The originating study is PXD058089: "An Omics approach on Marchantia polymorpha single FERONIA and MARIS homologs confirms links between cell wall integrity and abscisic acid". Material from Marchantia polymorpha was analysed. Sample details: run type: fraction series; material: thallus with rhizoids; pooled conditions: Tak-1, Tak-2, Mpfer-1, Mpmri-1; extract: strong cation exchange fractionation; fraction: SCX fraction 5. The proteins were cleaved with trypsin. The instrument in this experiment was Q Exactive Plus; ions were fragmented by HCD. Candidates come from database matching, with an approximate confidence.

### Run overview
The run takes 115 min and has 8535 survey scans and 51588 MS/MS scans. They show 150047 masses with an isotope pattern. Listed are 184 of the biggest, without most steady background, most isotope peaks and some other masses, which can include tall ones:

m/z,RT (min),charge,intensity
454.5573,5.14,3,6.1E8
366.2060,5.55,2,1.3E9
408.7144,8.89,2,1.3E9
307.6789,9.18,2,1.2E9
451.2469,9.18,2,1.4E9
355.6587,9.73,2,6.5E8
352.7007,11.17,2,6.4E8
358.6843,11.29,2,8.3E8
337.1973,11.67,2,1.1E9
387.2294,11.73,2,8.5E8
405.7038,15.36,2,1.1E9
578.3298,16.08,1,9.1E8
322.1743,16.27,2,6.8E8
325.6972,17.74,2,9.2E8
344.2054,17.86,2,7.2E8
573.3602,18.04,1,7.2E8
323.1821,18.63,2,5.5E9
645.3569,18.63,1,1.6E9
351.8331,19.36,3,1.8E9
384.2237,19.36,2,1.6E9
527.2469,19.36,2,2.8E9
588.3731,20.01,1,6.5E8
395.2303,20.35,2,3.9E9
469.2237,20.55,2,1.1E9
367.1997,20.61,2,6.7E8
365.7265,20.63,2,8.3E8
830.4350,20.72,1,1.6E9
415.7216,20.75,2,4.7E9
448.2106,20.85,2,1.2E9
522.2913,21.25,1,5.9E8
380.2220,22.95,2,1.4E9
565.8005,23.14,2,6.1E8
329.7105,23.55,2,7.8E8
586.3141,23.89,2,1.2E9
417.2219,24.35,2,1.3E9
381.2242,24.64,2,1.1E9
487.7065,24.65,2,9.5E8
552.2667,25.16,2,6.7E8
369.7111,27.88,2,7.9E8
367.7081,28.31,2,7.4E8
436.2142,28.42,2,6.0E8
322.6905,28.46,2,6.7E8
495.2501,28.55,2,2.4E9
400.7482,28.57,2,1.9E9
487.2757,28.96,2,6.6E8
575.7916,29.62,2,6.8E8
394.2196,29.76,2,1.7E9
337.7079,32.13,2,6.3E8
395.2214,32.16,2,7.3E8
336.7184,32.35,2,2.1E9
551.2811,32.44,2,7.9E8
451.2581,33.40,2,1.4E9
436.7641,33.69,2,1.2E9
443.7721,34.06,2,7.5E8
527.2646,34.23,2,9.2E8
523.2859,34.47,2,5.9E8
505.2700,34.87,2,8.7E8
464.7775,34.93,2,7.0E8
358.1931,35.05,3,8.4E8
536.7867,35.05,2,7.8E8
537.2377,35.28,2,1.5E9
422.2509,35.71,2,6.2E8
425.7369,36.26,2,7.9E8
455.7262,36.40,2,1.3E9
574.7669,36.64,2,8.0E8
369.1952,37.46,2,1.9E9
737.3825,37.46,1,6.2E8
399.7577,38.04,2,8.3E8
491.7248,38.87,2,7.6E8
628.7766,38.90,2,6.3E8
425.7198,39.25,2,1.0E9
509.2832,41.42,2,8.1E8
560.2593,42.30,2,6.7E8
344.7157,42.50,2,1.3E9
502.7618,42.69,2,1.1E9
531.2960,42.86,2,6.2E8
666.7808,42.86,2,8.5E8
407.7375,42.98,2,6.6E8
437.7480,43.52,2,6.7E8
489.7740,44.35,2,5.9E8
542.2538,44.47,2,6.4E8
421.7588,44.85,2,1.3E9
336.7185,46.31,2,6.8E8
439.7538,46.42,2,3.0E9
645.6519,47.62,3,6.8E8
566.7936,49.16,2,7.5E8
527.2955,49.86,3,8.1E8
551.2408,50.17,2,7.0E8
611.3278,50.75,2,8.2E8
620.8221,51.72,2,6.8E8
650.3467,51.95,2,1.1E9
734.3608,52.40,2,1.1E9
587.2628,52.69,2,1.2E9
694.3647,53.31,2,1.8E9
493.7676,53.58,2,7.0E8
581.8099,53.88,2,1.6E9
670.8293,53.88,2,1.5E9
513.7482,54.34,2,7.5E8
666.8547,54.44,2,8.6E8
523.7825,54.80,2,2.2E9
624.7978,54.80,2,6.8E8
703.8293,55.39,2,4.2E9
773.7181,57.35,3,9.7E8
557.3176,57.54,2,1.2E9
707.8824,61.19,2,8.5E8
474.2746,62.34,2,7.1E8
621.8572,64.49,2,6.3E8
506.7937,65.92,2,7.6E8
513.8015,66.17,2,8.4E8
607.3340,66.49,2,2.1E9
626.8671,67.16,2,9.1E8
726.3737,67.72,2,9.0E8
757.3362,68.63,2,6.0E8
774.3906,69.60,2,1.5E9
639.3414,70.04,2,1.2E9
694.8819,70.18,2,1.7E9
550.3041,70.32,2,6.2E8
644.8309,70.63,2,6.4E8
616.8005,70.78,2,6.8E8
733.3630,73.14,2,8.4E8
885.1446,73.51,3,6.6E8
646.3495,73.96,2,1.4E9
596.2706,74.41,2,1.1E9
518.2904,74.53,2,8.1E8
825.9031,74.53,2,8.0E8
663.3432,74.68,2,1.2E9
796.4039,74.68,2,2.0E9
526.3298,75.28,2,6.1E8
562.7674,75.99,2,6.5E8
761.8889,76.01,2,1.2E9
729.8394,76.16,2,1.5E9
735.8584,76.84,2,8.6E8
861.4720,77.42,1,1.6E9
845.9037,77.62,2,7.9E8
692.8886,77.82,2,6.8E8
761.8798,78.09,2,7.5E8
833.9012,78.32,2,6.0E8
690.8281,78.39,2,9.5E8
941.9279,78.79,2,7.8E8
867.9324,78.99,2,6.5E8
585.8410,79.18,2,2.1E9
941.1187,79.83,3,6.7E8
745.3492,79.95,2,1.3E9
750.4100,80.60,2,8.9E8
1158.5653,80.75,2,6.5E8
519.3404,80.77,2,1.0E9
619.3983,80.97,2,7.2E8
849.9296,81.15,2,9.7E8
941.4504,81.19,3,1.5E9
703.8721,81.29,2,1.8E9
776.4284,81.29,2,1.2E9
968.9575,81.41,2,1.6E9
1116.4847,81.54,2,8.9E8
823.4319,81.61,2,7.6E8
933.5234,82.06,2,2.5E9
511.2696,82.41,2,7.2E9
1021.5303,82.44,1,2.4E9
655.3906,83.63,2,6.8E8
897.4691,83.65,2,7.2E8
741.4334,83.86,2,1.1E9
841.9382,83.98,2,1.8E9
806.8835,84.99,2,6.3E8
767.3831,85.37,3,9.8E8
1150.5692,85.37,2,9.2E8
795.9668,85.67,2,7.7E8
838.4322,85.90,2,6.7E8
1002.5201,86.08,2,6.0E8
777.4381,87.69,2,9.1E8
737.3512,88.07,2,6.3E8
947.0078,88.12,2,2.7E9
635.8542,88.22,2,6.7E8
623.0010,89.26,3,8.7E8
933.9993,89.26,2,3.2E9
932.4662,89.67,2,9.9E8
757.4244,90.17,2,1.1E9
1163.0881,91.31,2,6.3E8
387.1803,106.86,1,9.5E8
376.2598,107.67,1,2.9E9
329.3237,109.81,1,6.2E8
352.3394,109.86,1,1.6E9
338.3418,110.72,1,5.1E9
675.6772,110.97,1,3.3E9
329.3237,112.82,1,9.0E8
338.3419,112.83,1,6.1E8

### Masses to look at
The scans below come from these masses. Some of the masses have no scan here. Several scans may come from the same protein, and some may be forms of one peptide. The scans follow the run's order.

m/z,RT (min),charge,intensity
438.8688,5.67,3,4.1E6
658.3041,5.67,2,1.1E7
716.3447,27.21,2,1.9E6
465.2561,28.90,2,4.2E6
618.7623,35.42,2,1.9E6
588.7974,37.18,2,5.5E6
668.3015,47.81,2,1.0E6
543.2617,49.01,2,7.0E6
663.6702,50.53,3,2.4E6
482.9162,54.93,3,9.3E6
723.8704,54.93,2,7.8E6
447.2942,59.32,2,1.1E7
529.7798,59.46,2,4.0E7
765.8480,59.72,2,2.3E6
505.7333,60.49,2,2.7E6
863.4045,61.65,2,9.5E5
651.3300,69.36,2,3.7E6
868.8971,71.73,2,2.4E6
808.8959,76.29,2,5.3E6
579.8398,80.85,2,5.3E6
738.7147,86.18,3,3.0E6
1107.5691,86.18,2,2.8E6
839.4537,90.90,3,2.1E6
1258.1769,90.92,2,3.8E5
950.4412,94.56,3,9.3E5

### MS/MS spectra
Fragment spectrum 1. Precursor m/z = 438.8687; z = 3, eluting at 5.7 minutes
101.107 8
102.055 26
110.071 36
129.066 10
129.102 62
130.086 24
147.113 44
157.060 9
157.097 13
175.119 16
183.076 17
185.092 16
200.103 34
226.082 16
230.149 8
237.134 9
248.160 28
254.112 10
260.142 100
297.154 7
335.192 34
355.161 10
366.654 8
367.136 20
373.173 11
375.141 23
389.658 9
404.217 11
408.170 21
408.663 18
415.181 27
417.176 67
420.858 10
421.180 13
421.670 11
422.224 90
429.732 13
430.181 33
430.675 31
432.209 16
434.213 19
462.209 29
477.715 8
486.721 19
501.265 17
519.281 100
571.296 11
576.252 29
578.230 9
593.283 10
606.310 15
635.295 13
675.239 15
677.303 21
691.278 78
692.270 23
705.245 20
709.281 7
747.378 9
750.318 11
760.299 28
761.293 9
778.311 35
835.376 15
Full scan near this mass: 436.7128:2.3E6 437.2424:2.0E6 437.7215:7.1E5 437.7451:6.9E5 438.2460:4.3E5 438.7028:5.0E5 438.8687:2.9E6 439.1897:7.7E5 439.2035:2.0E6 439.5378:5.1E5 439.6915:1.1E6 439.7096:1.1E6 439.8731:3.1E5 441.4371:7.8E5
Top hit: ENVHGGDSPSSTK
Estimated probability: 0.99
Source protein: poly(A)-specific ribonuclease (AXG93_773s1260, A0A176W9X4)
Interpreted peaks: 519.281 [y(5)], 260.142 [y(5)++], 422.224 [y(4)], 691.278 [b(7)-H2O], 129.102 [y(1)-H2O], 147.113 [y(1)], 110.071 [imm H], 778.311 [b(8)-H2O], 335.192 [y(3)], 576.252 [b(6)-H2O], 462.209 [b(4)-H2O], 248.160 [y(2)], 102.055 [a(1)], 130.086 [y(1)-NH3], 692.270 [b(7)-NH3], 367.136 [int HGGD], 486.721 [y(10)++], 501.265 [y(5)-H2O], 185.092 [int SP], 226.082 [b(2)-H2O], 835.376 [y(9)], 606.310 [y(6)], 157.097 [int SP-CO], 404.217 [y(4)-H2O], 373.173 [int PSST], 593.283 [y(12)++], 389.658 [b(8)-H2O++], 237.134 [int VH], 477.715 [y(10)-H2O++], 101.107 [imm K], 230.149 [y(2)-H2O]

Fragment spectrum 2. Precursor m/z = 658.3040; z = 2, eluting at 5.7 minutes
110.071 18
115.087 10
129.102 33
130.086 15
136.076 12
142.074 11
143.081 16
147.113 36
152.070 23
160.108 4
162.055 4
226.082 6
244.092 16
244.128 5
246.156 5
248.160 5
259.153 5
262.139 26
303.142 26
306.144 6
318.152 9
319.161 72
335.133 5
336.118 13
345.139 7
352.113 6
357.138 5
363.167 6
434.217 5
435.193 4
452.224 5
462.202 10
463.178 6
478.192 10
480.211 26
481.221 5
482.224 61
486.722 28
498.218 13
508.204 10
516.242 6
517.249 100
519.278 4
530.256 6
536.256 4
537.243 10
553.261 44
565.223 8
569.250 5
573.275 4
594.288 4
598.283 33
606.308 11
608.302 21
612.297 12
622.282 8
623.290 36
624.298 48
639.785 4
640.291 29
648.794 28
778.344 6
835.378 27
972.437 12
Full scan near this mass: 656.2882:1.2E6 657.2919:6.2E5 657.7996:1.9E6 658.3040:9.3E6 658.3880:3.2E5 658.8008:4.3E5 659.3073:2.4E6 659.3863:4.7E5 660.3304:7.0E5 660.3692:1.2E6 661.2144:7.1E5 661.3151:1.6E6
Top hit: ENVHGGDSPSSTK at M+1
Estimated probability: 0.99
Source protein: poly(A)-specific ribonuclease (AXG93_773s1260, A0A176W9X4)
Interpreted peaks: 147.113 [y(1)], 129.102 [y(1)-H2O], 648.794 [parent-H2O++], 486.722 [y(10)++], 835.378 [y(9)], 110.071 [imm H], 244.092 [b(2)], 130.086 [y(1)-NH3], 972.437 [y(10)], 606.308 [y(6)], 537.243 [b(5)], 226.082 [b(2)-H2O], 248.160 [y(2)], 357.138 [int GDSP], 536.256 [y(11)++], 519.278 [y(5)]

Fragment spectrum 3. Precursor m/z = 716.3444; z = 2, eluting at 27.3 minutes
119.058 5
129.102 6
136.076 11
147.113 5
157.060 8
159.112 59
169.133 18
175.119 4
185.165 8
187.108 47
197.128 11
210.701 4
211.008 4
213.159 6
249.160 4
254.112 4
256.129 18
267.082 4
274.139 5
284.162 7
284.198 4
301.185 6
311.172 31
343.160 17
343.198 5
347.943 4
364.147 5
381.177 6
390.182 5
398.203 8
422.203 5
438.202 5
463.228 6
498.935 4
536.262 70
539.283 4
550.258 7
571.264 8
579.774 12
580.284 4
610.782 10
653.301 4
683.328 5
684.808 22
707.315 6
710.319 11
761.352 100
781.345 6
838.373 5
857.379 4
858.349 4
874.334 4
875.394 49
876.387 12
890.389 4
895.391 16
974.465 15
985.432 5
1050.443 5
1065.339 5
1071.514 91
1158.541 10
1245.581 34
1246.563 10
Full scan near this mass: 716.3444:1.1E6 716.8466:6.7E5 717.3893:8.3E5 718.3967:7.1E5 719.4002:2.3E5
Top hit: SVSSPVNPNSNSSR
Estimated probability: 0.99
Source protein: CRM domain-containing protein (AXG93_3017s1500, A0A176WH21)
Interpreted peaks: 761.352 [y(7)], 1071.514 [y(10)], 536.262 [y(10)++], 159.112 [a(2)], 875.394 [y(8)], 187.108 [b(2)], 1245.581 [y(12)], 311.172 [int PVN], 256.129 [b(3)-H2O], 169.133 [int PV-CO], 343.160 [b(4)-H2O], 974.465 [y(9)], 579.774 [y(11)++], 197.128 [int PV], 1158.541 [y(11)], 398.203 [int SPVN], 571.264 [y(11)-NH3++], 284.162 [int SPV], 550.258 [y(5)], 463.228 [y(4)], 381.177 [y(7)++], 274.139 [b(3)], 438.202 [y(8)++], 539.283 [b(6)-H2O], 857.379 [y(8)-H2O], 175.119 [y(1)]

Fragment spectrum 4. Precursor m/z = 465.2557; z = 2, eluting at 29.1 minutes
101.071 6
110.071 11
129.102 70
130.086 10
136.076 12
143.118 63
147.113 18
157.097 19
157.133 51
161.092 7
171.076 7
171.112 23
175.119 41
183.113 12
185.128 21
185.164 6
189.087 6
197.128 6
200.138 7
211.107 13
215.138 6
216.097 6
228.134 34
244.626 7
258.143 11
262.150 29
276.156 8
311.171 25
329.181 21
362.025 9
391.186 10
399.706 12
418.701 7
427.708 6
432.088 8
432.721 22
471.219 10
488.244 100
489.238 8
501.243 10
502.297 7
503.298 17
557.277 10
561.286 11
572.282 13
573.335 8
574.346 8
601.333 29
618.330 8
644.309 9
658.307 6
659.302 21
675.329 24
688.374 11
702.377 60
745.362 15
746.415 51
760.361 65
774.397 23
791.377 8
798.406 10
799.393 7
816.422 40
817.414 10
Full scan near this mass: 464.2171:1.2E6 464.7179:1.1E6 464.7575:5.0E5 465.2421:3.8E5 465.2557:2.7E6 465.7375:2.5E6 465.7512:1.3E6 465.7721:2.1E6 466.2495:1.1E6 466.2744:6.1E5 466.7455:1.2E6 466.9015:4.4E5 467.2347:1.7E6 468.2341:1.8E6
Top hit: INTLPESR
Estimated probability: 0.99
Source protein: NADP-dependent oxidoreductase domain-containing protein (AXG93_1971s1000, A0A176WJ60)
Interpreted peaks: 488.244 [y(4)], 702.377 [y(6)], 175.119 [y(1)], 816.422 [y(7)], 228.134 [b(2)], 601.333 [y(5)], 262.150 [y(2)], 311.171 [b(3)-H2O], 329.181 [b(3)], 211.107 [b(2)-NH3], 399.706 [y(7)-H2O++], 798.406 [y(7)-H2O], 471.219 [y(4)-NH3], 200.138 [a(2)], 799.393 [y(7)-NH3], 244.626 [y(4)++]

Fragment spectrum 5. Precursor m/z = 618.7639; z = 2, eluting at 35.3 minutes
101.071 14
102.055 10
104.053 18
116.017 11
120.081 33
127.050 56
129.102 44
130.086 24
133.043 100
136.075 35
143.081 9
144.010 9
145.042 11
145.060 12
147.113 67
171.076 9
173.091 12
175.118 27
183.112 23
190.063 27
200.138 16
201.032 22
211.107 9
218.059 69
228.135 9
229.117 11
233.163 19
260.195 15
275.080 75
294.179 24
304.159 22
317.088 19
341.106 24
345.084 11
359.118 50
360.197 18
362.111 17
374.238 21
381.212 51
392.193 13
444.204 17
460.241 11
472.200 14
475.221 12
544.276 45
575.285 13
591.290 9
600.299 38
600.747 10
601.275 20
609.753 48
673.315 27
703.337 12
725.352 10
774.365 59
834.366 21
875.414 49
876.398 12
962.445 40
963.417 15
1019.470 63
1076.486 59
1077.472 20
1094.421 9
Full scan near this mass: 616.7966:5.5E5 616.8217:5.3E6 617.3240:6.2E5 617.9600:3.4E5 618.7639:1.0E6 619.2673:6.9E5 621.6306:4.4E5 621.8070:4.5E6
Top hit: C[Carbamidomethyl]GGSTTEYSFK
Estimated probability: 0.99
Source protein: Purple acid phosphatase (AXG93_107s1180, A0A176WK56)
Interpreted peaks: 133.043 [a(1)], 275.080 [b(3)], 218.059 [b(2)], 147.113 [y(1)], 1019.470 [y(9)], 774.365 [y(6)], 1076.486 [y(10)], 127.050 [int GS-H2O], 381.212 [y(3)], 875.414 [y(7)], 609.753 [parent-H2O++], 544.276 [y(4)], 129.102 [y(1)-H2O], 962.445 [y(8)], 136.075 [imm Y], 120.081 [imm F], 190.063 [a(2)], 673.315 [y(5)], 294.179 [y(2)], 130.086 [y(1)-NH3], 362.111 [b(4)], 145.060 [int GS], 102.055 [imm E]

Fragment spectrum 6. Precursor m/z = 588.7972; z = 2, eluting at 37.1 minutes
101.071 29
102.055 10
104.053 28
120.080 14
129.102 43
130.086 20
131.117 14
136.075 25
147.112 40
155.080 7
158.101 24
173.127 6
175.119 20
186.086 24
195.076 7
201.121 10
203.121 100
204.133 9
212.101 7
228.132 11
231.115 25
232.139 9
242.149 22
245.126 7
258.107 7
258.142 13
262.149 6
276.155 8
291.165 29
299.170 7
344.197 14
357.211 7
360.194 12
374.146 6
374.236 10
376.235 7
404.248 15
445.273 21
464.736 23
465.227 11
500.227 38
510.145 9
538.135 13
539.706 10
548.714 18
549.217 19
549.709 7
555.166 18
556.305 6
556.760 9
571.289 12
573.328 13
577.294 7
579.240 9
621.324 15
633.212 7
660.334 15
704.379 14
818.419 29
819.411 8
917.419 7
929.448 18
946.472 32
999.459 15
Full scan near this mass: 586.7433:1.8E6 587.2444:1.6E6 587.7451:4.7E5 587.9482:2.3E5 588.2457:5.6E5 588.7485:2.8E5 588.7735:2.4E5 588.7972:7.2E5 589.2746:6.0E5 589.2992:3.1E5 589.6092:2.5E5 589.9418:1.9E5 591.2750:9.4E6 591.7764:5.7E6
Top hit: MVQNMQANIK
Estimated probability: 0.99
Source protein: Signal recognition particle 54 kDa protein (AXG93_461s1210, A0A176VDV4)
Interpreted peaks: 203.121 [a(2)], 129.102 [y(1)-H2O], 147.112 [y(1)], 946.472 [y(8)], 101.071 [imm Q], 818.419 [y(7)], 104.053 [imm M], 231.115 [b(2)], 445.273 [y(4)], 130.086 [y(1)-NH3], 929.448 [y(8)-NH3], 704.379 [y(6)], 573.328 [y(5)], 465.227 [y(8)-NH3++], 374.236 [y(3)], 357.211 [y(3)-NH3], 299.170 [int ANI], 374.146 [int QNM], 556.305 [y(5)-NH3]

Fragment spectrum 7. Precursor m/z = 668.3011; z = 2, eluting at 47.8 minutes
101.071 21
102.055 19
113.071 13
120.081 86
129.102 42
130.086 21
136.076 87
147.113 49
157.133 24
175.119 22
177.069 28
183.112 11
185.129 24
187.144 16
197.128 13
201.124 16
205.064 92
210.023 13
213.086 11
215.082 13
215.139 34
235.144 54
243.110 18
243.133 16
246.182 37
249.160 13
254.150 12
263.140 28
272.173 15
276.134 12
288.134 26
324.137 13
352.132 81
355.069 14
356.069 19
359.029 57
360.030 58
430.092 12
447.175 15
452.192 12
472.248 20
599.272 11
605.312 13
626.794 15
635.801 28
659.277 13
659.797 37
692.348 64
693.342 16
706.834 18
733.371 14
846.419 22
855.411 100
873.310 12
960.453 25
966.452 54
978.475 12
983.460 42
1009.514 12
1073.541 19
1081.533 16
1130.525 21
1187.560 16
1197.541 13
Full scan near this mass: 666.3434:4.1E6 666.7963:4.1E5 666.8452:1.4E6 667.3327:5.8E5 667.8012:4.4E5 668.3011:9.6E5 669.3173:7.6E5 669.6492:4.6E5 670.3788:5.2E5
Top hit: M[Oxidation]GFQYSTEEVK at M+1
Estimated probability: 0.99
Source protein: Cathepsin propeptide inhibitor domain-containing protein (AXG93_1550s1120, A0A176WSD5)
Interpreted peaks: 855.411 [y(7)], 205.064 [b(2)], 136.076 [imm Y], 120.081 [imm F], 352.132 [b(3)], 692.348 [y(6)], 966.452 [y(8)-NH3], 147.113 [y(1)], 129.102 [y(1)-H2O], 983.460 [y(8)], 246.182 [y(2)], 177.069 [a(2)], 635.801 [parent-CH4SO++], 288.134 [b(3)-CH4SO], 101.071 [imm Q], 1130.525 [y(9)], 130.086 [y(1)-NH3], 102.055 [imm E], 1187.560 [y(10)], 447.175 [int STEE], 605.312 [y(5)], 324.137 [a(3)], 276.134 [int FQ]

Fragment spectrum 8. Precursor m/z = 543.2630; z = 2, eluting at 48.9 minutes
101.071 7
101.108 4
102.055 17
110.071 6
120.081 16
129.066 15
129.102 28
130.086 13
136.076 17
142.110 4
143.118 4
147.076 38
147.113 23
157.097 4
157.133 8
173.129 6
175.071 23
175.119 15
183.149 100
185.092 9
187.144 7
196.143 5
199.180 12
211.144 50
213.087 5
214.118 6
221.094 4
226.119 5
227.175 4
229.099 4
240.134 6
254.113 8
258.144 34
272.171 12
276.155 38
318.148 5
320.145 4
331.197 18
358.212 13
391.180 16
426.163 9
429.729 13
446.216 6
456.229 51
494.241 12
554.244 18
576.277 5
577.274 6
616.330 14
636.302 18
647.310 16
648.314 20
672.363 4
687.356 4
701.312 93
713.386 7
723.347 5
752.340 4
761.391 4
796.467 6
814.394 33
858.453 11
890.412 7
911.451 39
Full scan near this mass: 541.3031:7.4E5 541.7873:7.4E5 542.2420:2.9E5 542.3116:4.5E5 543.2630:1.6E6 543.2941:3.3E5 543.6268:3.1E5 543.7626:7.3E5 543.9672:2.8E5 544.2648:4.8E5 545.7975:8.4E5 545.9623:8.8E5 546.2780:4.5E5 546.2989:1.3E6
Top hit: SSPIFYDEK
Estimated probability: 0.99
Source protein: anthranilate synthase (AXG93_1550s1130, A0A176WQ25)
Interpreted peaks: 183.149 [int PI-CO], 701.312 [y(5)], 456.229 [y(7)++], 211.144 [int PI], 911.451 [y(7)], 276.155 [y(2)], 147.076 [a(2)], 258.144 [y(2)-H2O], 814.394 [y(6)], 129.102 [y(1)-H2O], 147.113 [y(1)], 175.071 [b(2)], 554.244 [y(4)], 636.302 [int PIFYD], 136.076 [imm Y], 102.055 [imm E], 120.081 [imm F], 391.180 [y(3)], 358.212 [int PIF], 130.086 [y(1)-NH3], 426.163 [int FYD], 185.092 [int SP], 254.113 [b(3)-H2O], 101.108 [imm K], 157.097 [int SP-CO]

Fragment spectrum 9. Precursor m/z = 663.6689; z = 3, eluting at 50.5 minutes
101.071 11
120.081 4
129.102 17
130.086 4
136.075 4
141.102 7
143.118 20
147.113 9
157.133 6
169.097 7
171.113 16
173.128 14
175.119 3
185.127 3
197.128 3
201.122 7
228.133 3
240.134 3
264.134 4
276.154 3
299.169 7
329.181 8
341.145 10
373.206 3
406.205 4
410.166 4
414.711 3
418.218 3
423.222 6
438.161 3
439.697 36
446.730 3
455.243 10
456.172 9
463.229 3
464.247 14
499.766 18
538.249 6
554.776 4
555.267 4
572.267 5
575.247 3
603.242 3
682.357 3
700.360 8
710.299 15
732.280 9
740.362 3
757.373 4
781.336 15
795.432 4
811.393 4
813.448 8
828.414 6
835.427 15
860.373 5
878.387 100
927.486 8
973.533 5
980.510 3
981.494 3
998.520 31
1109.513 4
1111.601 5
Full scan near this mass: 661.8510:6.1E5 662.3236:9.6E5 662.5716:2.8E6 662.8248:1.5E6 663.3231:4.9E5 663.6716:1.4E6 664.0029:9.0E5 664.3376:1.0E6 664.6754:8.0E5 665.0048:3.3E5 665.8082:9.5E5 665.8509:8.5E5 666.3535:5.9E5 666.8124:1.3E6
Top hit: no confident match

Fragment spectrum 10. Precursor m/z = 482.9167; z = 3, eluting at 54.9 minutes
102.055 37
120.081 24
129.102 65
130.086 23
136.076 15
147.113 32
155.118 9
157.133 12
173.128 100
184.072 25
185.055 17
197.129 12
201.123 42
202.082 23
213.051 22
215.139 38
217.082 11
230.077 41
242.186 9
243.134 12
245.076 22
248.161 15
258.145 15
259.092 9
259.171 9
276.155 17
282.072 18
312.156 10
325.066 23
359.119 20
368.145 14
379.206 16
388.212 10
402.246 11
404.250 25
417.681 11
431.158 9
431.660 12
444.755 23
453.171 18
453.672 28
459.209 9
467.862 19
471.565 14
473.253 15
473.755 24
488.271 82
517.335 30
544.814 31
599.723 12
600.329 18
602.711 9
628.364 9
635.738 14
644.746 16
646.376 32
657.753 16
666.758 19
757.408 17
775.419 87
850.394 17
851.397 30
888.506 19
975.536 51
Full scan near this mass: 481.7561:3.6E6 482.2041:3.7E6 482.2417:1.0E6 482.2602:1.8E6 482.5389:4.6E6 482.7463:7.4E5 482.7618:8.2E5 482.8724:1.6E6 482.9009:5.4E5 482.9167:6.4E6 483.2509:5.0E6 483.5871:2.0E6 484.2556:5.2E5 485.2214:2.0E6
Top hit: NDEISIEELKEK
Estimated probability: 0.99
Source protein: anthranilate synthase (AXG93_1550s1130, A0A176WQ25)
Interpreted peaks: 173.128 [int IS-CO], 775.419 [y(6)], 488.271 [y(8)++], 129.102 [y(1)-H2O], 975.536 [y(8)], 201.123 [int IS], 230.077 [b(2)], 215.139 [int EI-CO], 102.055 [imm E], 147.113 [y(1)], 646.376 [y(5)], 544.814 [y(9)++], 517.335 [y(4)], 404.250 [y(3)], 202.082 [a(2)], 130.086 [y(1)-NH3], 444.755 [y(7)++], 213.051 [b(2)-NH3], 245.076 [int DE], 359.119 [b(3)], 888.506 [y(7)], 600.329 [y(10)-H2O++], 757.408 [y(6)-H2O], 276.155 [y(2)], 379.206 [y(6)-H2O++], 258.145 [y(2)-H2O], 243.134 [int EI], 217.082 [int DE-CO], 388.212 [y(6)++], 459.209 [int SIEE], 242.186 [int LK], 259.092 [int EE], 628.364 [y(5)-H2O], 259.171 [y(4)++]

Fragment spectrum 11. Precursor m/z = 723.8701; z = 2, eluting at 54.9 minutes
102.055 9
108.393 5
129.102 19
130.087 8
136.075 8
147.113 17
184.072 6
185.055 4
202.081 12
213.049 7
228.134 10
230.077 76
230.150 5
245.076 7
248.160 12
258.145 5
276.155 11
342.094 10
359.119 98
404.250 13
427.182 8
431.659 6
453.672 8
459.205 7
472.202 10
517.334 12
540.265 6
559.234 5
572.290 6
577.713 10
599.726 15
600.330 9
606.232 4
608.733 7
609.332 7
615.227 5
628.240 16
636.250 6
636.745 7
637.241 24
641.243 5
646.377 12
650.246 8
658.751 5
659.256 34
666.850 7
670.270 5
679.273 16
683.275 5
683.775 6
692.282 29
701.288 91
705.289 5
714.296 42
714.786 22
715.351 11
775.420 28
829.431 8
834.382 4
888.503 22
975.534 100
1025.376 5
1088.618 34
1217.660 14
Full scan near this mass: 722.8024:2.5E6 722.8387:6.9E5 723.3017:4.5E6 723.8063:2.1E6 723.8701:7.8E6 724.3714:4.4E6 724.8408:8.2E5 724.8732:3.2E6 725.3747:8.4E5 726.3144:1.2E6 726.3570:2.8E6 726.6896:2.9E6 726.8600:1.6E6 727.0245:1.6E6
Same neutral mass as scan 10, in a different charge state and at about the same time. Shared peaks include scan 10's y(1), y(2), y(3), y(4), y(5), y(6), y(7) and y(8).
Top hit: NDEISIEELKEK
Estimated probability: 0.99
Source protein: anthranilate synthase (AXG93_1550s1130, A0A176WQ25)
Interpreted peaks: 975.534 [y(8)], 359.119 [b(3)], 230.077 [b(2)], 1088.618 [y(9)], 775.420 [y(6)], 888.503 [y(7)], 129.102 [y(1)-H2O], 147.113 [y(1)], 1217.660 [y(10)], 404.250 [y(3)], 646.377 [y(5)], 517.334 [y(4)], 202.081 [a(2)], 715.351 [parent-NH3++], 276.155 [y(2)], 472.202 [b(4)], 342.094 [b(3)-NH3], 600.330 [y(10)-H2O++], 102.055 [imm E], 130.087 [y(1)-NH3], 609.332 [y(10)++], 213.049 [b(2)-NH3], 459.205 [int SIEE], 666.850 [y(11)++], 245.076 [int DE], 258.145 [y(2)-H2O], 559.234 [b(5)]

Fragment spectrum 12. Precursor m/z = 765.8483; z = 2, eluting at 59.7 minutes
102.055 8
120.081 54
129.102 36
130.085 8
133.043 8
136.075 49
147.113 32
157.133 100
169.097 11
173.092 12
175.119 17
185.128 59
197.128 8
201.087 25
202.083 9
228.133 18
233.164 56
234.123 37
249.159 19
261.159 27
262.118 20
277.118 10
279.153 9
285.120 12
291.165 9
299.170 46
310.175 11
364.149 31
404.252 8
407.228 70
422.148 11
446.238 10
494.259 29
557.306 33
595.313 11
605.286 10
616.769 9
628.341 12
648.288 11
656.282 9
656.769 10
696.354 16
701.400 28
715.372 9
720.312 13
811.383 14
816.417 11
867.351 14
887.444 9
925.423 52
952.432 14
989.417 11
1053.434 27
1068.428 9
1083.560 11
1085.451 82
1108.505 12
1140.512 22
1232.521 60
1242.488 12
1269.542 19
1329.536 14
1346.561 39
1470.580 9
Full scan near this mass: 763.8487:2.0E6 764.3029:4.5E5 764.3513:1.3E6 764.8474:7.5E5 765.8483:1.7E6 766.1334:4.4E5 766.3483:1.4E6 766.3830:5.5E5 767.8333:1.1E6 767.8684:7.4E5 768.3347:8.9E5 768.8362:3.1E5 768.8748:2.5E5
Top hit: ALNFC[Carbamidomethyl]NDTTSPYK
Estimated probability: 0.99
Source protein: NADP-dependent oxidoreductase domain-containing protein (AXG93_1971s1000, A0A176WJ60)
Interpreted peaks: 157.133 [a(2)], 1085.451 [y(9)], 407.228 [y(3)], 1232.521 [y(10)], 185.128 [b(2)], 120.081 [imm F], 925.423 [y(8)], 136.075 [imm Y], 299.170 [b(3)], 1346.561 [y(11)], 234.123 [int NF-CO], 129.102 [y(1)-H2O], 147.113 [y(1)], 494.259 [y(4)], 262.118 [int NF], 228.133 [int LN], 696.354 [y(6)], 811.383 [y(7)], 1329.536 [y(11)-NH3], 720.312 [b(6)], 422.148 [int NFC[Carbamidomethyl]], 310.175 [y(2)], 446.238 [b(4)], 616.769 [y(10)++], 1068.428 [y(9)-NH3], 130.085 [y(1)-NH3], 133.043 [imm C(cam)]

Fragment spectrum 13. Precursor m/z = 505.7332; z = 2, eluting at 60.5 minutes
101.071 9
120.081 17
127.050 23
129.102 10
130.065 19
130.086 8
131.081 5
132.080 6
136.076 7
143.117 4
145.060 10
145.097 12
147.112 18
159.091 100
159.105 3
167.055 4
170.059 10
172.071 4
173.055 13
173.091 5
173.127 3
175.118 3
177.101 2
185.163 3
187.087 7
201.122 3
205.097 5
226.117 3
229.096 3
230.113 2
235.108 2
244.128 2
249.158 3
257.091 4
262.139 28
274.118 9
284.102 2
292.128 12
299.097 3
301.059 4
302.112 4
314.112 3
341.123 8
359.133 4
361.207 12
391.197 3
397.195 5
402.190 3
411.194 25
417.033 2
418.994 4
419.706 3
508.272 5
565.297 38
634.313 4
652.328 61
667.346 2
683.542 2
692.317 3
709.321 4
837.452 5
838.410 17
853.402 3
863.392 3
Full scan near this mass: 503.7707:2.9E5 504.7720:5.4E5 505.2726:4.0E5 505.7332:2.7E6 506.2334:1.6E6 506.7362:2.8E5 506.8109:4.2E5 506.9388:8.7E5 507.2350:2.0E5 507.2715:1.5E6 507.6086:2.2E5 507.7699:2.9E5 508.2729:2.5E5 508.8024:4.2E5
Top hit: GDWSGFVDK
Estimated probability: 0.99
Source protein: Signal recognition particle 54 kDa protein (AXG93_461s1210, A0A176VDV4)
Interpreted peaks: 159.091 [imm W], 652.328 [y(6)], 565.297 [y(5)], 262.139 [y(2)], 411.194 [y(7)-NH3++], 147.112 [y(1)], 838.410 [y(7)], 120.081 [imm F], 173.055 [b(2)], 292.128 [int SGF], 361.207 [y(3)], 145.060 [a(2)], 129.102 [y(1)-H2O], 274.118 [int WS], 130.086 [y(1)-NH3], 341.123 [b(3)-H2O], 508.272 [y(4)], 205.097 [int GF], 359.133 [b(3)], 302.112 [int DW], 634.313 [y(6)-H2O], 391.197 [int SGFV], 419.706 [y(7)++], 244.128 [y(2)-H2O], 177.101 [int GF-CO]

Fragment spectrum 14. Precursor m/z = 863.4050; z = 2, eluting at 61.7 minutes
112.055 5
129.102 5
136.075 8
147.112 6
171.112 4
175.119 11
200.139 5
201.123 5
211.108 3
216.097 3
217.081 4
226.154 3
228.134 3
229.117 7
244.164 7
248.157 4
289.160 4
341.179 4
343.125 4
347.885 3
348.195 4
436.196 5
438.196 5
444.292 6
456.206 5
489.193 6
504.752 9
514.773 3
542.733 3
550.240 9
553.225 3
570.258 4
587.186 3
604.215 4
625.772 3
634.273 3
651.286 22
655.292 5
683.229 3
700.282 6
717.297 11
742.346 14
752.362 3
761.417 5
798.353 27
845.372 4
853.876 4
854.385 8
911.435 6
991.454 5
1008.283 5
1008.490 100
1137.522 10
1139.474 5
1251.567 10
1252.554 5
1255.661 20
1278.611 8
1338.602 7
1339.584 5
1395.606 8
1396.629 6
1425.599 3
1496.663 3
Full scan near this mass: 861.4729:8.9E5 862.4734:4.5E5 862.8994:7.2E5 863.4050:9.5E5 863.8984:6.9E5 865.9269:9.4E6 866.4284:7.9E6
Top hit: IDTGSNEPLFTNC[Carbamidomethyl]TR at M+1
Estimated probability: 0.99
Source protein: poly(A)-specific ribonuclease (AXG93_773s1260, A0A176W9X4)
Interpreted peaks: 1008.490 [y(8)], 798.353 [y(6)], 651.286 [y(5)], 175.119 [y(1)], 717.297 [b(7)], 1137.522 [y(9)], 1251.567 [y(10)], 550.240 [y(4)], 504.752 [y(8)++], 854.385 [parent-NH3++], 1395.606 [y(12)], 229.117 [b(2)], 1338.602 [y(11)], 700.282 [b(7)-NH3], 911.435 [y(7)], 201.123 [a(2)], 436.196 [y(3)], 991.454 [y(8)-NH3], 456.206 [b(5)-H2O], 217.081 [int DT], 570.258 [b(6)-H2O], 216.097 [int TN], 211.108 [b(2)-H2O], 1496.663 [y(13)]

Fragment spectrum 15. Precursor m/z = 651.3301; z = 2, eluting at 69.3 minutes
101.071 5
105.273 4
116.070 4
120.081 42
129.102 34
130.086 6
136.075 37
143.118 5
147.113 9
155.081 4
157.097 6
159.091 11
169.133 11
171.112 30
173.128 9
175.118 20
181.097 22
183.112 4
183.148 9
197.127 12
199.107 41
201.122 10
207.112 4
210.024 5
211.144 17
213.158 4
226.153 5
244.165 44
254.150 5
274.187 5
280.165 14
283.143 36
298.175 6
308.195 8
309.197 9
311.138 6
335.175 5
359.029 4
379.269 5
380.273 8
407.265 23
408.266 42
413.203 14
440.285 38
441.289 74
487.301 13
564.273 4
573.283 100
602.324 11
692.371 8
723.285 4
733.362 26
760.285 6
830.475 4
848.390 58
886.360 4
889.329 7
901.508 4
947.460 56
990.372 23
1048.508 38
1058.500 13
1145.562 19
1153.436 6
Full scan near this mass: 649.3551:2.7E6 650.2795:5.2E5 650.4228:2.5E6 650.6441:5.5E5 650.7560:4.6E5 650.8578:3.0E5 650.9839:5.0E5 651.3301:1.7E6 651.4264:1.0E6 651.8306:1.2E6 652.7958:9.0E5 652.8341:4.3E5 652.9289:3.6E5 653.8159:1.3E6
Top hit: GVPTVDMDNVVR
Estimated probability: 0.99
Source protein: CRM domain-containing protein (AXG93_3017s1500, A0A176WH21)
Interpreted peaks: 573.283 [y(10)++], 848.390 [y(7)], 947.460 [y(8)], 1048.508 [y(9)], 129.102 [a(2)], 733.362 [y(6)], 175.118 [y(1)], 1145.562 [y(10)], 413.203 [int PTVD], 280.165 [int VPT-H2O], 487.301 [y(4)], 602.324 [y(5)], 157.097 [b(2)], 298.175 [int VPT], 226.153 [a(3)], 254.150 [b(3)], 274.187 [y(2)], 564.273 [y(10)-H2O++]

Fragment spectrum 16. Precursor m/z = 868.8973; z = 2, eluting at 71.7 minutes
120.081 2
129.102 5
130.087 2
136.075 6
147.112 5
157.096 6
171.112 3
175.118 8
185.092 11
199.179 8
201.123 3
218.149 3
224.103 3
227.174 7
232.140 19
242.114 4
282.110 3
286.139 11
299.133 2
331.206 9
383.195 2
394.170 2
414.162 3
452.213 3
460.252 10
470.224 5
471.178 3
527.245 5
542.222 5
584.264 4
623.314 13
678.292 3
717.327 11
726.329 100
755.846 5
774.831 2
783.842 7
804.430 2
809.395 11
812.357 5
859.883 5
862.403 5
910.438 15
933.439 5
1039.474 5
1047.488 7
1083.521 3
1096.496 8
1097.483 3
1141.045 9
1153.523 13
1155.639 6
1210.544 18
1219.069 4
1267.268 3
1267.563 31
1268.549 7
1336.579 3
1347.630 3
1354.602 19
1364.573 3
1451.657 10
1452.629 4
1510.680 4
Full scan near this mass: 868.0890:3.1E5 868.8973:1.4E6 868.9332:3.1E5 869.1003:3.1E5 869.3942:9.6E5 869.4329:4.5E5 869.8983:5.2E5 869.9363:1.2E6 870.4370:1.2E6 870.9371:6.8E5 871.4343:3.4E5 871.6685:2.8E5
Top hit: IGDPSGGGGETWYEVGR
Estimated probability: 0.99
Source protein: poly(A)-specific ribonuclease (AXG93_773s1260, A0A176W9X4)
Interpreted peaks: 726.329 [y(14)++], 1267.563 [y(12)], 1354.602 [y(13)], 232.140 [y(2)], 1210.544 [y(11)], 910.438 [y(7)], 623.314 [y(5)], 1153.523 [y(10)], 809.395 [y(6)], 717.327 [y(14)-H2O++], 185.092 [int PS], 286.139 [b(3)], 460.252 [y(4)], 1451.657 [y(14)], 331.206 [y(3)], 175.118 [y(1)], 1096.496 [y(9)], 783.842 [y(15)++], 136.075 [imm Y], 157.096 [int VG], 1039.474 [y(8)], 527.245 [b(6)], 470.224 [b(5)], 129.102 [int VG-CO], 812.357 [y(16)++], 859.883 [parent-H2O++], 242.114 [int PSG], 584.264 [b(7)], 224.103 [int PSG-H2O], 452.213 [b(5)-H2O], 1336.579 [y(13)-H2O], 171.112 [b(2)], 299.133 [int PSGG], 774.831 [y(15)-H2O++], 383.195 [b(4)]
Another precursor seems to contribute: IIYGGSVNAGNC[Carbamidomethyl]AELAK (2+), giving 147.112 [y(1)], 218.149 [y(2)], 227.174 [b(2)], 862.403 [y(8)], 933.439 [y(9)], 1047.488 [y(10)], 1347.630 [y(14)]

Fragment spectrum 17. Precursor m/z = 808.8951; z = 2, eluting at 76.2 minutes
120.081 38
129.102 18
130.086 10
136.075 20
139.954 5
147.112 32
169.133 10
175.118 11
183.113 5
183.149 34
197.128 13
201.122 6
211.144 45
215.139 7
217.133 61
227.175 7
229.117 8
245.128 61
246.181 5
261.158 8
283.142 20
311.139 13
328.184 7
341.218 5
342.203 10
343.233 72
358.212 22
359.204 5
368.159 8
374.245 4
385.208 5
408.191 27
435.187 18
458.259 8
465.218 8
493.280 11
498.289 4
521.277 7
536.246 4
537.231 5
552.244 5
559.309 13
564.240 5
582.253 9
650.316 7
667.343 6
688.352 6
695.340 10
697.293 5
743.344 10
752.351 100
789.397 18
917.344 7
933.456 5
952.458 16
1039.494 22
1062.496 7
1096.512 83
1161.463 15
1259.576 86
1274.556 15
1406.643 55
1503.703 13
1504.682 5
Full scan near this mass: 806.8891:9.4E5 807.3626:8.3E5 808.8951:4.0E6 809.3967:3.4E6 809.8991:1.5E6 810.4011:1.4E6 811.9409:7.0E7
Top hit: IPFYGSYTETDPVK
Estimated probability: 0.99
Source protein: Signal recognition particle 54 kDa protein (AXG93_461s1210, A0A176VDV4)
Interpreted peaks: 752.351 [y(13)++], 1259.576 [y(11)], 1096.512 [y(10)], 343.233 [y(3)], 217.133 [int PF-CO], 245.128 [int PF], 1406.643 [y(12)], 211.144 [b(2)], 120.081 [imm F], 183.149 [a(2)], 147.112 [y(1)], 408.191 [int PFY], 358.212 [b(3)], 1039.494 [y(9)], 136.075 [imm Y], 283.142 [int FY-CO], 789.397 [y(7)], 129.102 [y(1)-H2O], 952.458 [y(8)], 1274.556 [b(11)], 1503.703 [y(13)], 311.139 [int FY], 559.309 [y(5)], 197.128 [int PV], 493.280 [a(4)], 169.133 [int PV-CO], 130.086 [y(1)-NH3], 743.344 [y(13)-H2O++], 368.159 [int FYG], 458.259 [y(4)], 521.277 [b(4)], 688.352 [y(6)], 246.181 [y(2)], 552.244 [int PFYGS]

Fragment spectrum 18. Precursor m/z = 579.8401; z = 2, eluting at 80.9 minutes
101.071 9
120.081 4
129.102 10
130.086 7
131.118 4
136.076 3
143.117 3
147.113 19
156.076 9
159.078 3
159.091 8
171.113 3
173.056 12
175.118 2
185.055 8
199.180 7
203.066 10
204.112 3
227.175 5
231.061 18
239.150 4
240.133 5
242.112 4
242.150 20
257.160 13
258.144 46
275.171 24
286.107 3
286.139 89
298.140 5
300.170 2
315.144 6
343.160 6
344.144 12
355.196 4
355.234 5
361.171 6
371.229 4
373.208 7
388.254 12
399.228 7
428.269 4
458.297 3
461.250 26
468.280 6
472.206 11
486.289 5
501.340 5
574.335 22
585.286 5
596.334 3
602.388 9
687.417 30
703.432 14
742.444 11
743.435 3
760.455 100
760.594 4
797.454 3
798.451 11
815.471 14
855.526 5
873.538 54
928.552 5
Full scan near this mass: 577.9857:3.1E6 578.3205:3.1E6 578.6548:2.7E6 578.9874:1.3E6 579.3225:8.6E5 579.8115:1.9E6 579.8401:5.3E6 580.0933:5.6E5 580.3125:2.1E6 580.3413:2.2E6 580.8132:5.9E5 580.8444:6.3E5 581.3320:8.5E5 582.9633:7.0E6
Top hit: DGLLGTTLLQK
Estimated probability: 0.99
Source protein: non-specific serine/threonine protein kinase (AXG93_3873s1330, A0A176VKU9)
Interpreted peaks: 760.455 [y(7)], 286.139 [b(3)], 873.538 [y(8)], 258.144 [a(3)], 275.171 [y(2)], 242.150 [int LQ], 147.113 [y(1)], 703.432 [y(6)], 257.160 [y(2)-H2O], 388.254 [y(3)], 173.056 [b(2)], 742.444 [y(7)-H2O], 129.102 [y(1)-H2O], 602.388 [y(5)], 101.071 [imm Q], 199.180 [int LL-CO], 130.086 [y(1)-NH3], 399.228 [b(4)], 373.208 [int LGTT], 501.340 [y(4)], 227.175 [int LL], 355.234 [int LLQ], 855.526 [y(8)-H2O], 371.229 [y(3)-NH3], 428.269 [y(8)-H2O++], 171.113 [int GL], 143.117 [int GL-CO], 743.435 [y(7)-NH3], 159.078 [int GT]
Another precursor seems to contribute: DDLQILWQK (2+), giving 231.061 [b(2)], 344.144 [b(3)], 461.250 [y(3)], 472.206 [b(4)], 574.335 [y(4)], 585.286 [b(5)], 687.417 [y(5)], 815.471 [y(6)]

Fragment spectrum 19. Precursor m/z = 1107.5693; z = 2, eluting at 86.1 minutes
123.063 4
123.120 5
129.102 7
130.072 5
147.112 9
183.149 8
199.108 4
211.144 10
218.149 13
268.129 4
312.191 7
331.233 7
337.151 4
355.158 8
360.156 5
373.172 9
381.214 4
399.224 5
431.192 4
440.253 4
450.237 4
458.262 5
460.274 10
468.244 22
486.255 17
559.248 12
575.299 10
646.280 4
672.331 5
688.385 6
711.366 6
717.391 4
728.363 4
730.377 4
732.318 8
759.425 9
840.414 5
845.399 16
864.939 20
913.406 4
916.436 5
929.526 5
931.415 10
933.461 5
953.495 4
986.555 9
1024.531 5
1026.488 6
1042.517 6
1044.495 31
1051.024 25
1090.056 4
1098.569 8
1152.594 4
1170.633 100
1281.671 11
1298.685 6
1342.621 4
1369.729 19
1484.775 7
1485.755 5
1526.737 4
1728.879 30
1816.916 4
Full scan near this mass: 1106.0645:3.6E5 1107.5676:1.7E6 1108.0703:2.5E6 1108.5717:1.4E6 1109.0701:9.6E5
Top hit: IPTSSPFDAQPSGGLALDELAK
Estimated probability: 0.99
Source protein: CRM domain-containing protein (AXG93_3017s1500, A0A176WH21)
Interpreted peaks: 1170.633 [y(12)], 1044.495 [b(10)], 1728.879 [y(17)], 1051.024 [y(21)++], 468.244 [b(5)-H2O], 864.939 [y(17)++], 1369.729 [y(14)], 486.255 [b(5)], 845.399 [b(8)], 218.149 [y(2)], 559.248 [int PFDAQ], 1281.671 [y(13)-NH3], 575.299 [y(5)], 460.274 [y(4)], 211.144 [b(2)], 147.112 [y(1)], 373.172 [int PTSS], 986.555 [y(10)], 759.425 [y(7)], 183.149 [a(2)], 1098.569 [parent-H2O++], 312.191 [b(3)], 129.102 [y(1)-H2O], 331.233 [y(3)], 688.385 [y(6)], 1026.488 [b(10)-H2O], 1298.685 [y(13)], 1042.517 [y(21)-NH3++], 458.262 [a(5)], 916.436 [b(9)], 399.224 [b(4)], 929.526 [y(9)], 360.156 [int PFD], 1526.737 [b(16)], 431.192 [int PFDA], 199.108 [int PT], 730.377 [b(7)], 1342.621 [b(14)], 381.214 [b(4)-H2O]

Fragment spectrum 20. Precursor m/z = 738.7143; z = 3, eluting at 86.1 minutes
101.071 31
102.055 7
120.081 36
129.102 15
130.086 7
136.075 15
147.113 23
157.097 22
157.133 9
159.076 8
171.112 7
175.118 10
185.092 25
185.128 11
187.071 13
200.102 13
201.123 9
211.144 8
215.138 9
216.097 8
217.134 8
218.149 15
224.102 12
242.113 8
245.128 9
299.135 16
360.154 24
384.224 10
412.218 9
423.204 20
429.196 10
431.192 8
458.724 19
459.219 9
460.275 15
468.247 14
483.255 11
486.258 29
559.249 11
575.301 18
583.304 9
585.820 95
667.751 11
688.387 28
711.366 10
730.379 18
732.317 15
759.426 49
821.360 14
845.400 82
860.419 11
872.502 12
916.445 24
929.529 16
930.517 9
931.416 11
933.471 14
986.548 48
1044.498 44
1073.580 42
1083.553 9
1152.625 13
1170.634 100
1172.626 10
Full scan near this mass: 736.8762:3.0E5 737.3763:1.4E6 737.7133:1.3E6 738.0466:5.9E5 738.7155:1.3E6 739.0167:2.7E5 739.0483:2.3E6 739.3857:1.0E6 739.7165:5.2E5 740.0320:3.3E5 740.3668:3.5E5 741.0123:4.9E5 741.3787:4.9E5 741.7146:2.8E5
The same neutral mass as scan 19, in a different charge state and at about the same time. Recurring here: scan 19's y(2), y(4), y(5), y(6), y(7), y(9), y(10) and y(12).
Top hit: IPTSSPFDAQPSGGLALDELAK
Estimated probability: 0.95
Source protein: CRM domain-containing protein (AXG93_3017s1500, A0A176WH21)
Interpreted peaks: 1170.634 [y(12)], 585.820 [y(12)++], 845.400 [b(8)], 759.426 [y(7)], 986.548 [y(10)], 1044.498 [b(10)], 1073.580 [y(11)], 120.081 [imm F], 101.071 [imm Q], 486.258 [b(5)], 688.387 [y(6)], 185.092 [int SP], 360.154 [int PFD], 916.445 [b(9)], 147.113 [y(1)], 157.097 [int SP-CO], 730.379 [b(7)], 575.301 [y(5)], 929.529 [y(9)], 299.135 [int PSGG], 129.102 [y(1)-H2O], 218.149 [y(2)], 460.275 [y(4)], 468.247 [b(5)-H2O], 200.102 [int AQ], 187.071 [int DA], 1152.625 [y(12)-H2O], 872.502 [y(8)], 224.102 [int PSG-H2O], 559.249 [int PFDAQ], 483.255 [int PSGGLA], 185.128 [int LA], 429.196 [int ALDE], 157.133 [int LA-CO], 412.218 [int PSGGL], 245.128 [int PF], 583.304 [b(6)], 201.123 [y(2)-NH3], 242.113 [int PSG], 217.134 [int PF-CO], 211.144 [b(2)], 431.192 [int PFDA], 159.076 [int DA-CO], 171.112 [int GL], 130.086 [y(1)-NH3], 102.055 [imm E]

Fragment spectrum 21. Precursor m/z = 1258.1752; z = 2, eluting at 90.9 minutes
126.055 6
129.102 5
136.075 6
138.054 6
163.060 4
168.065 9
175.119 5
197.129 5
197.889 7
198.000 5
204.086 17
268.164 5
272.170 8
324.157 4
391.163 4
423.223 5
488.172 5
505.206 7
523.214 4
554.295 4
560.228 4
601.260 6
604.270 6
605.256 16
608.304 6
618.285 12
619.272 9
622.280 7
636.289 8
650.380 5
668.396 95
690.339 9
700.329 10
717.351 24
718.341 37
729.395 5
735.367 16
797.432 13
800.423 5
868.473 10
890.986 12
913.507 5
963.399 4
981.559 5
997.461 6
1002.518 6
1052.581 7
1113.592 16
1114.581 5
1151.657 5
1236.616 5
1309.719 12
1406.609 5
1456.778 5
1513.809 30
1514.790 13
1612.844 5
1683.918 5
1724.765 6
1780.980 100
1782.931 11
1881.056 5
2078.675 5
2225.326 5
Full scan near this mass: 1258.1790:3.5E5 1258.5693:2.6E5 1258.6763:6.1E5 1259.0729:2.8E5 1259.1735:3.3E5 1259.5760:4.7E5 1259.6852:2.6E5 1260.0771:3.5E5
Top hit: LNTGSYVPAVGFGTVALAEPPEVVK
Estimated probability: 0.99
Source protein: NADP-dependent oxidoreductase domain-containing protein (AXG93_1971s1000, A0A176WJ60)
Interpreted peaks: 1780.980 [y(18)], 668.396 [y(6)], 718.341 [b(7)-NH3], 1513.809 [y(15)], 717.351 [b(7)-H2O], 735.367 [b(7)], 797.432 [y(7)], 890.986 [y(18)++], 618.285 [b(6)-H2O], 1309.719 [y(13)], 868.473 [y(8)], 619.272 [b(6)-NH3], 636.289 [b(6)], 1052.581 [y(10)], 1002.518 [b(10)], 136.075 [imm Y], 1456.778 [y(14)], 1683.918 [y(17)], 197.129 [int VP], 981.559 [y(9)], 1151.657 [y(11)], 650.380 [y(6)-H2O], 268.164 [int VPA], 423.223 [int PPEV], 129.102 [y(1)-H2O]

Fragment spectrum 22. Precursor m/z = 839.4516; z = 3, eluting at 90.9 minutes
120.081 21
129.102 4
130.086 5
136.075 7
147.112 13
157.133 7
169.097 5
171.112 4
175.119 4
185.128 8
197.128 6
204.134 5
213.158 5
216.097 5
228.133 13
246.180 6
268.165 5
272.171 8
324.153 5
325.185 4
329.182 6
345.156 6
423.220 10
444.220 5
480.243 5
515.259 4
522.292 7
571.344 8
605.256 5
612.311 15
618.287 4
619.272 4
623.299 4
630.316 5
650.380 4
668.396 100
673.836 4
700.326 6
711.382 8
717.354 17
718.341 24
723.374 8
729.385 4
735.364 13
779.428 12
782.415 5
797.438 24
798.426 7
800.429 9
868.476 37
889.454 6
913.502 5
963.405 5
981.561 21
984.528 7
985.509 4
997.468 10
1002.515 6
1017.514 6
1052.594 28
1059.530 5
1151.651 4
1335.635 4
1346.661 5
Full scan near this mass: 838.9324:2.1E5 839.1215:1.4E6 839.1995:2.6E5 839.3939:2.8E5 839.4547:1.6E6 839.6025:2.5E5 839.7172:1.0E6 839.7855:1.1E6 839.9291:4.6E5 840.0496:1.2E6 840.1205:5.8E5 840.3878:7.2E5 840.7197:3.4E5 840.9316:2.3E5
Top hit: LNTGSYVPAVGFGTVALAEPPEVVK at M+1
Estimated probability: 0.99
Source protein: NADP-dependent oxidoreductase domain-containing protein (AXG93_1971s1000, A0A176WJ60)
Interpreted peaks: 668.396 [y(6)], 868.476 [y(8)], 1052.594 [y(10)], 718.341 [b(7)-NH3], 797.438 [y(7)], 120.081 [imm F], 981.561 [y(9)], 717.354 [b(7)-H2O], 735.364 [b(7)], 228.133 [b(2)], 147.112 [y(1)], 779.428 [y(7)-H2O], 423.220 [int PPEV], 571.344 [y(5)], 185.128 [int AL], 798.426 [y(16)-NH3++], 522.292 [int PPEVV], 136.075 [imm Y], 157.133 [int AL-CO], 1002.515 [b(10)], 197.128 [int VP], 329.182 [b(3)], 246.180 [y(2)], 1059.530 [b(11)], 324.153 [int EPP], 268.165 [int VPA], 1346.661 [b(14)-H2O], 169.097 [int PA], 216.097 [int NT], 130.086 [y(1)-NH3], 171.112 [int AV], 650.380 [y(6)-H2O], 325.185 [int PAVG], 129.102 [y(1)-H2O], 618.287 [b(6)-H2O], 1151.651 [y(11)], 619.272 [b(6)-NH3]

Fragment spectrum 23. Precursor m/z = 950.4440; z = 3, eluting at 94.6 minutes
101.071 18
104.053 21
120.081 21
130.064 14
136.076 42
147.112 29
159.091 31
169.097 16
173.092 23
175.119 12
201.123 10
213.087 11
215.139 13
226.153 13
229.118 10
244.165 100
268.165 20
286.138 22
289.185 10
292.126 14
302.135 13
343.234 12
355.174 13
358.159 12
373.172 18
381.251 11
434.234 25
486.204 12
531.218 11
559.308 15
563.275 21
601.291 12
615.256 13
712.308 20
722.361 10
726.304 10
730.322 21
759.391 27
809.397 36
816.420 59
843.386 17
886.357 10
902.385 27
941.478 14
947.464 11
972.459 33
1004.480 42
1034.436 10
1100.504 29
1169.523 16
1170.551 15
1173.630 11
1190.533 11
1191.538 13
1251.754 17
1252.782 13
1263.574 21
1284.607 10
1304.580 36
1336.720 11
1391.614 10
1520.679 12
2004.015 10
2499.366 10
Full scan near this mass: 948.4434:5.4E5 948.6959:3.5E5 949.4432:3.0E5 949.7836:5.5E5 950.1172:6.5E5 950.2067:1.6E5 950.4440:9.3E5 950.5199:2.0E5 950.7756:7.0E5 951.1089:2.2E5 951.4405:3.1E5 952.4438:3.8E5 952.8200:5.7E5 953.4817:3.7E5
Top hit: TAEALDELPAWMEQYQYSYSEVPK at M+1
Estimated probability: 0.99
Source protein: CRM domain-containing protein (AXG93_3017s1500, A0A176WH21)
Interpreted peaks: 244.165 [y(2)], 136.076 [imm Y], 809.397 [y(7)], 972.459 [y(8)], 159.091 [imm W], 147.112 [y(1)], 173.092 [b(2)], 1263.574 [y(10)], 104.053 [imm M], 730.322 [b(7)], 712.308 [b(7)-H2O], 101.071 [imm Q], 373.172 [b(4)], 559.308 [y(5)], 355.174 [int PAW], 226.153 [y(2)-H2O], 615.256 [int PAWME], 302.135 [b(3)], 601.291 [b(6)], 1520.679 [y(12)], 358.159 [int LDE], 343.234 [y(3)], 722.361 [y(6)]

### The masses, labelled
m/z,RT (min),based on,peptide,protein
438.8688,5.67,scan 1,ENVHGGDSPSSTK,poly(A)-specific ribonuclease (A0A176W9X4)
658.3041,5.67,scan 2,ENVHGGDSPSSTK at M+1,poly(A)-specific ribonuclease (A0A176W9X4)
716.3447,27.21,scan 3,SVSSPVNPNSNSSR,CRM domain-containing protein (A0A176WH21)
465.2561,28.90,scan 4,INTLPESR,NADP-dependent oxidoreductase domain-containing protein (A0A176WJ60)
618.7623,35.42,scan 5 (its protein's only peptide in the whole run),C[Carbamidomethyl]GGSTTEYSFK,Purple acid phosphatase (A0A176WK56) (rests on one peptide)
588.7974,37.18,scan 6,MVQNMQANIK,Signal recognition particle 54 kDa protein (A0A176VDV4)
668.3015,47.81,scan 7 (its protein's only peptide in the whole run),M[Oxidation]GFQYSTEEVK at M+1,Cathepsin propeptide inhibitor domain-containing protein (A0A176WSD5) (rests on one peptide)
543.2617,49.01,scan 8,SSPIFYDEK,anthranilate synthase (A0A176WQ25)
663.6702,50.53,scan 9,no label,-
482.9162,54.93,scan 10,NDEISIEELKEK,anthranilate synthase (A0A176WQ25)
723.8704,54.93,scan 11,NDEISIEELKEK,anthranilate synthase (A0A176WQ25)
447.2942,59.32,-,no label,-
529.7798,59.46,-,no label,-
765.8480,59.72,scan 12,ALNFC[Carbamidomethyl]NDTTSPYK,NADP-dependent oxidoreductase domain-containing protein (A0A176WJ60)
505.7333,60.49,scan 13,GDWSGFVDK,Signal recognition particle 54 kDa protein (A0A176VDV4)
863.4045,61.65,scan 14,IDTGSNEPLFTNC[Carbamidomethyl]TR at M+1,poly(A)-specific ribonuclease (A0A176W9X4)
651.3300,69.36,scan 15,GVPTVDMDNVVR,CRM domain-containing protein (A0A176WH21)
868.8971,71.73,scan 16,IGDPSGGGGETWYEVGR,poly(A)-specific ribonuclease (A0A176W9X4)
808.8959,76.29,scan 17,IPFYGSYTETDPVK,Signal recognition particle 54 kDa protein (A0A176VDV4)
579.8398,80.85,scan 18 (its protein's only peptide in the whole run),DGLLGTTLLQK,non-specific serine/threonine protein kinase (A0A176VKU9) (rests on one peptide)
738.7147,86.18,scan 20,IPTSSPFDAQPSGGLALDELAK,CRM domain-containing protein (A0A176WH21)
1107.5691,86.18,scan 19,IPTSSPFDAQPSGGLALDELAK,CRM domain-containing protein (A0A176WH21)
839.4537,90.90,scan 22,LNTGSYVPAVGFGTVALAEPPEVVK at M+1,NADP-dependent oxidoreductase domain-containing protein (A0A176WJ60)
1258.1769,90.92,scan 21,LNTGSYVPAVGFGTVALAEPPEVVK,NADP-dependent oxidoreductase domain-containing protein (A0A176WJ60)
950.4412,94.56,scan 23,TAEALDELPAWMEQYQYSYSEVPK at M+1,CRM domain-containing protein (A0A176WH21)

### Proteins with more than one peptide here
- Scans 1, 2, 14 and 16: 3 peptides of poly(A)-specific ribonuclease (AXG93_773s1260, A0A176W9X4). These scans cover residues 238-254, 478-490 and 603-617 of its 695 residues.
- Scans 3, 15, 19, 20 and 23: 4 peptides of CRM domain-containing protein (AXG93_3017s1500, A0A176WH21). These scans cover residues 52-65, 213-236, 367-378 and 625-646 of its 650 residues.
- Scans 4, 12, 21 and 22: 3 peptides of NADP-dependent oxidoreductase domain-containing protein (AXG93_1971s1000, A0A176WJ60). These scans cover residues 14-38, 294-301 and 305-317 of its 327 residues.
- Scans 6, 13 and 17: 3 peptides of Signal recognition particle 54 kDa protein (AXG93_461s1210, A0A176VDV4). These scans cover residues 48-57, 157-170 and 298-306 of its 495 residues.
- Scans 8, 10 and 11: 2 peptides of anthranilate synthase (AXG93_1550s1130, A0A176WQ25). These scans cover residues 107-118 and 181-189 of its 285 residues.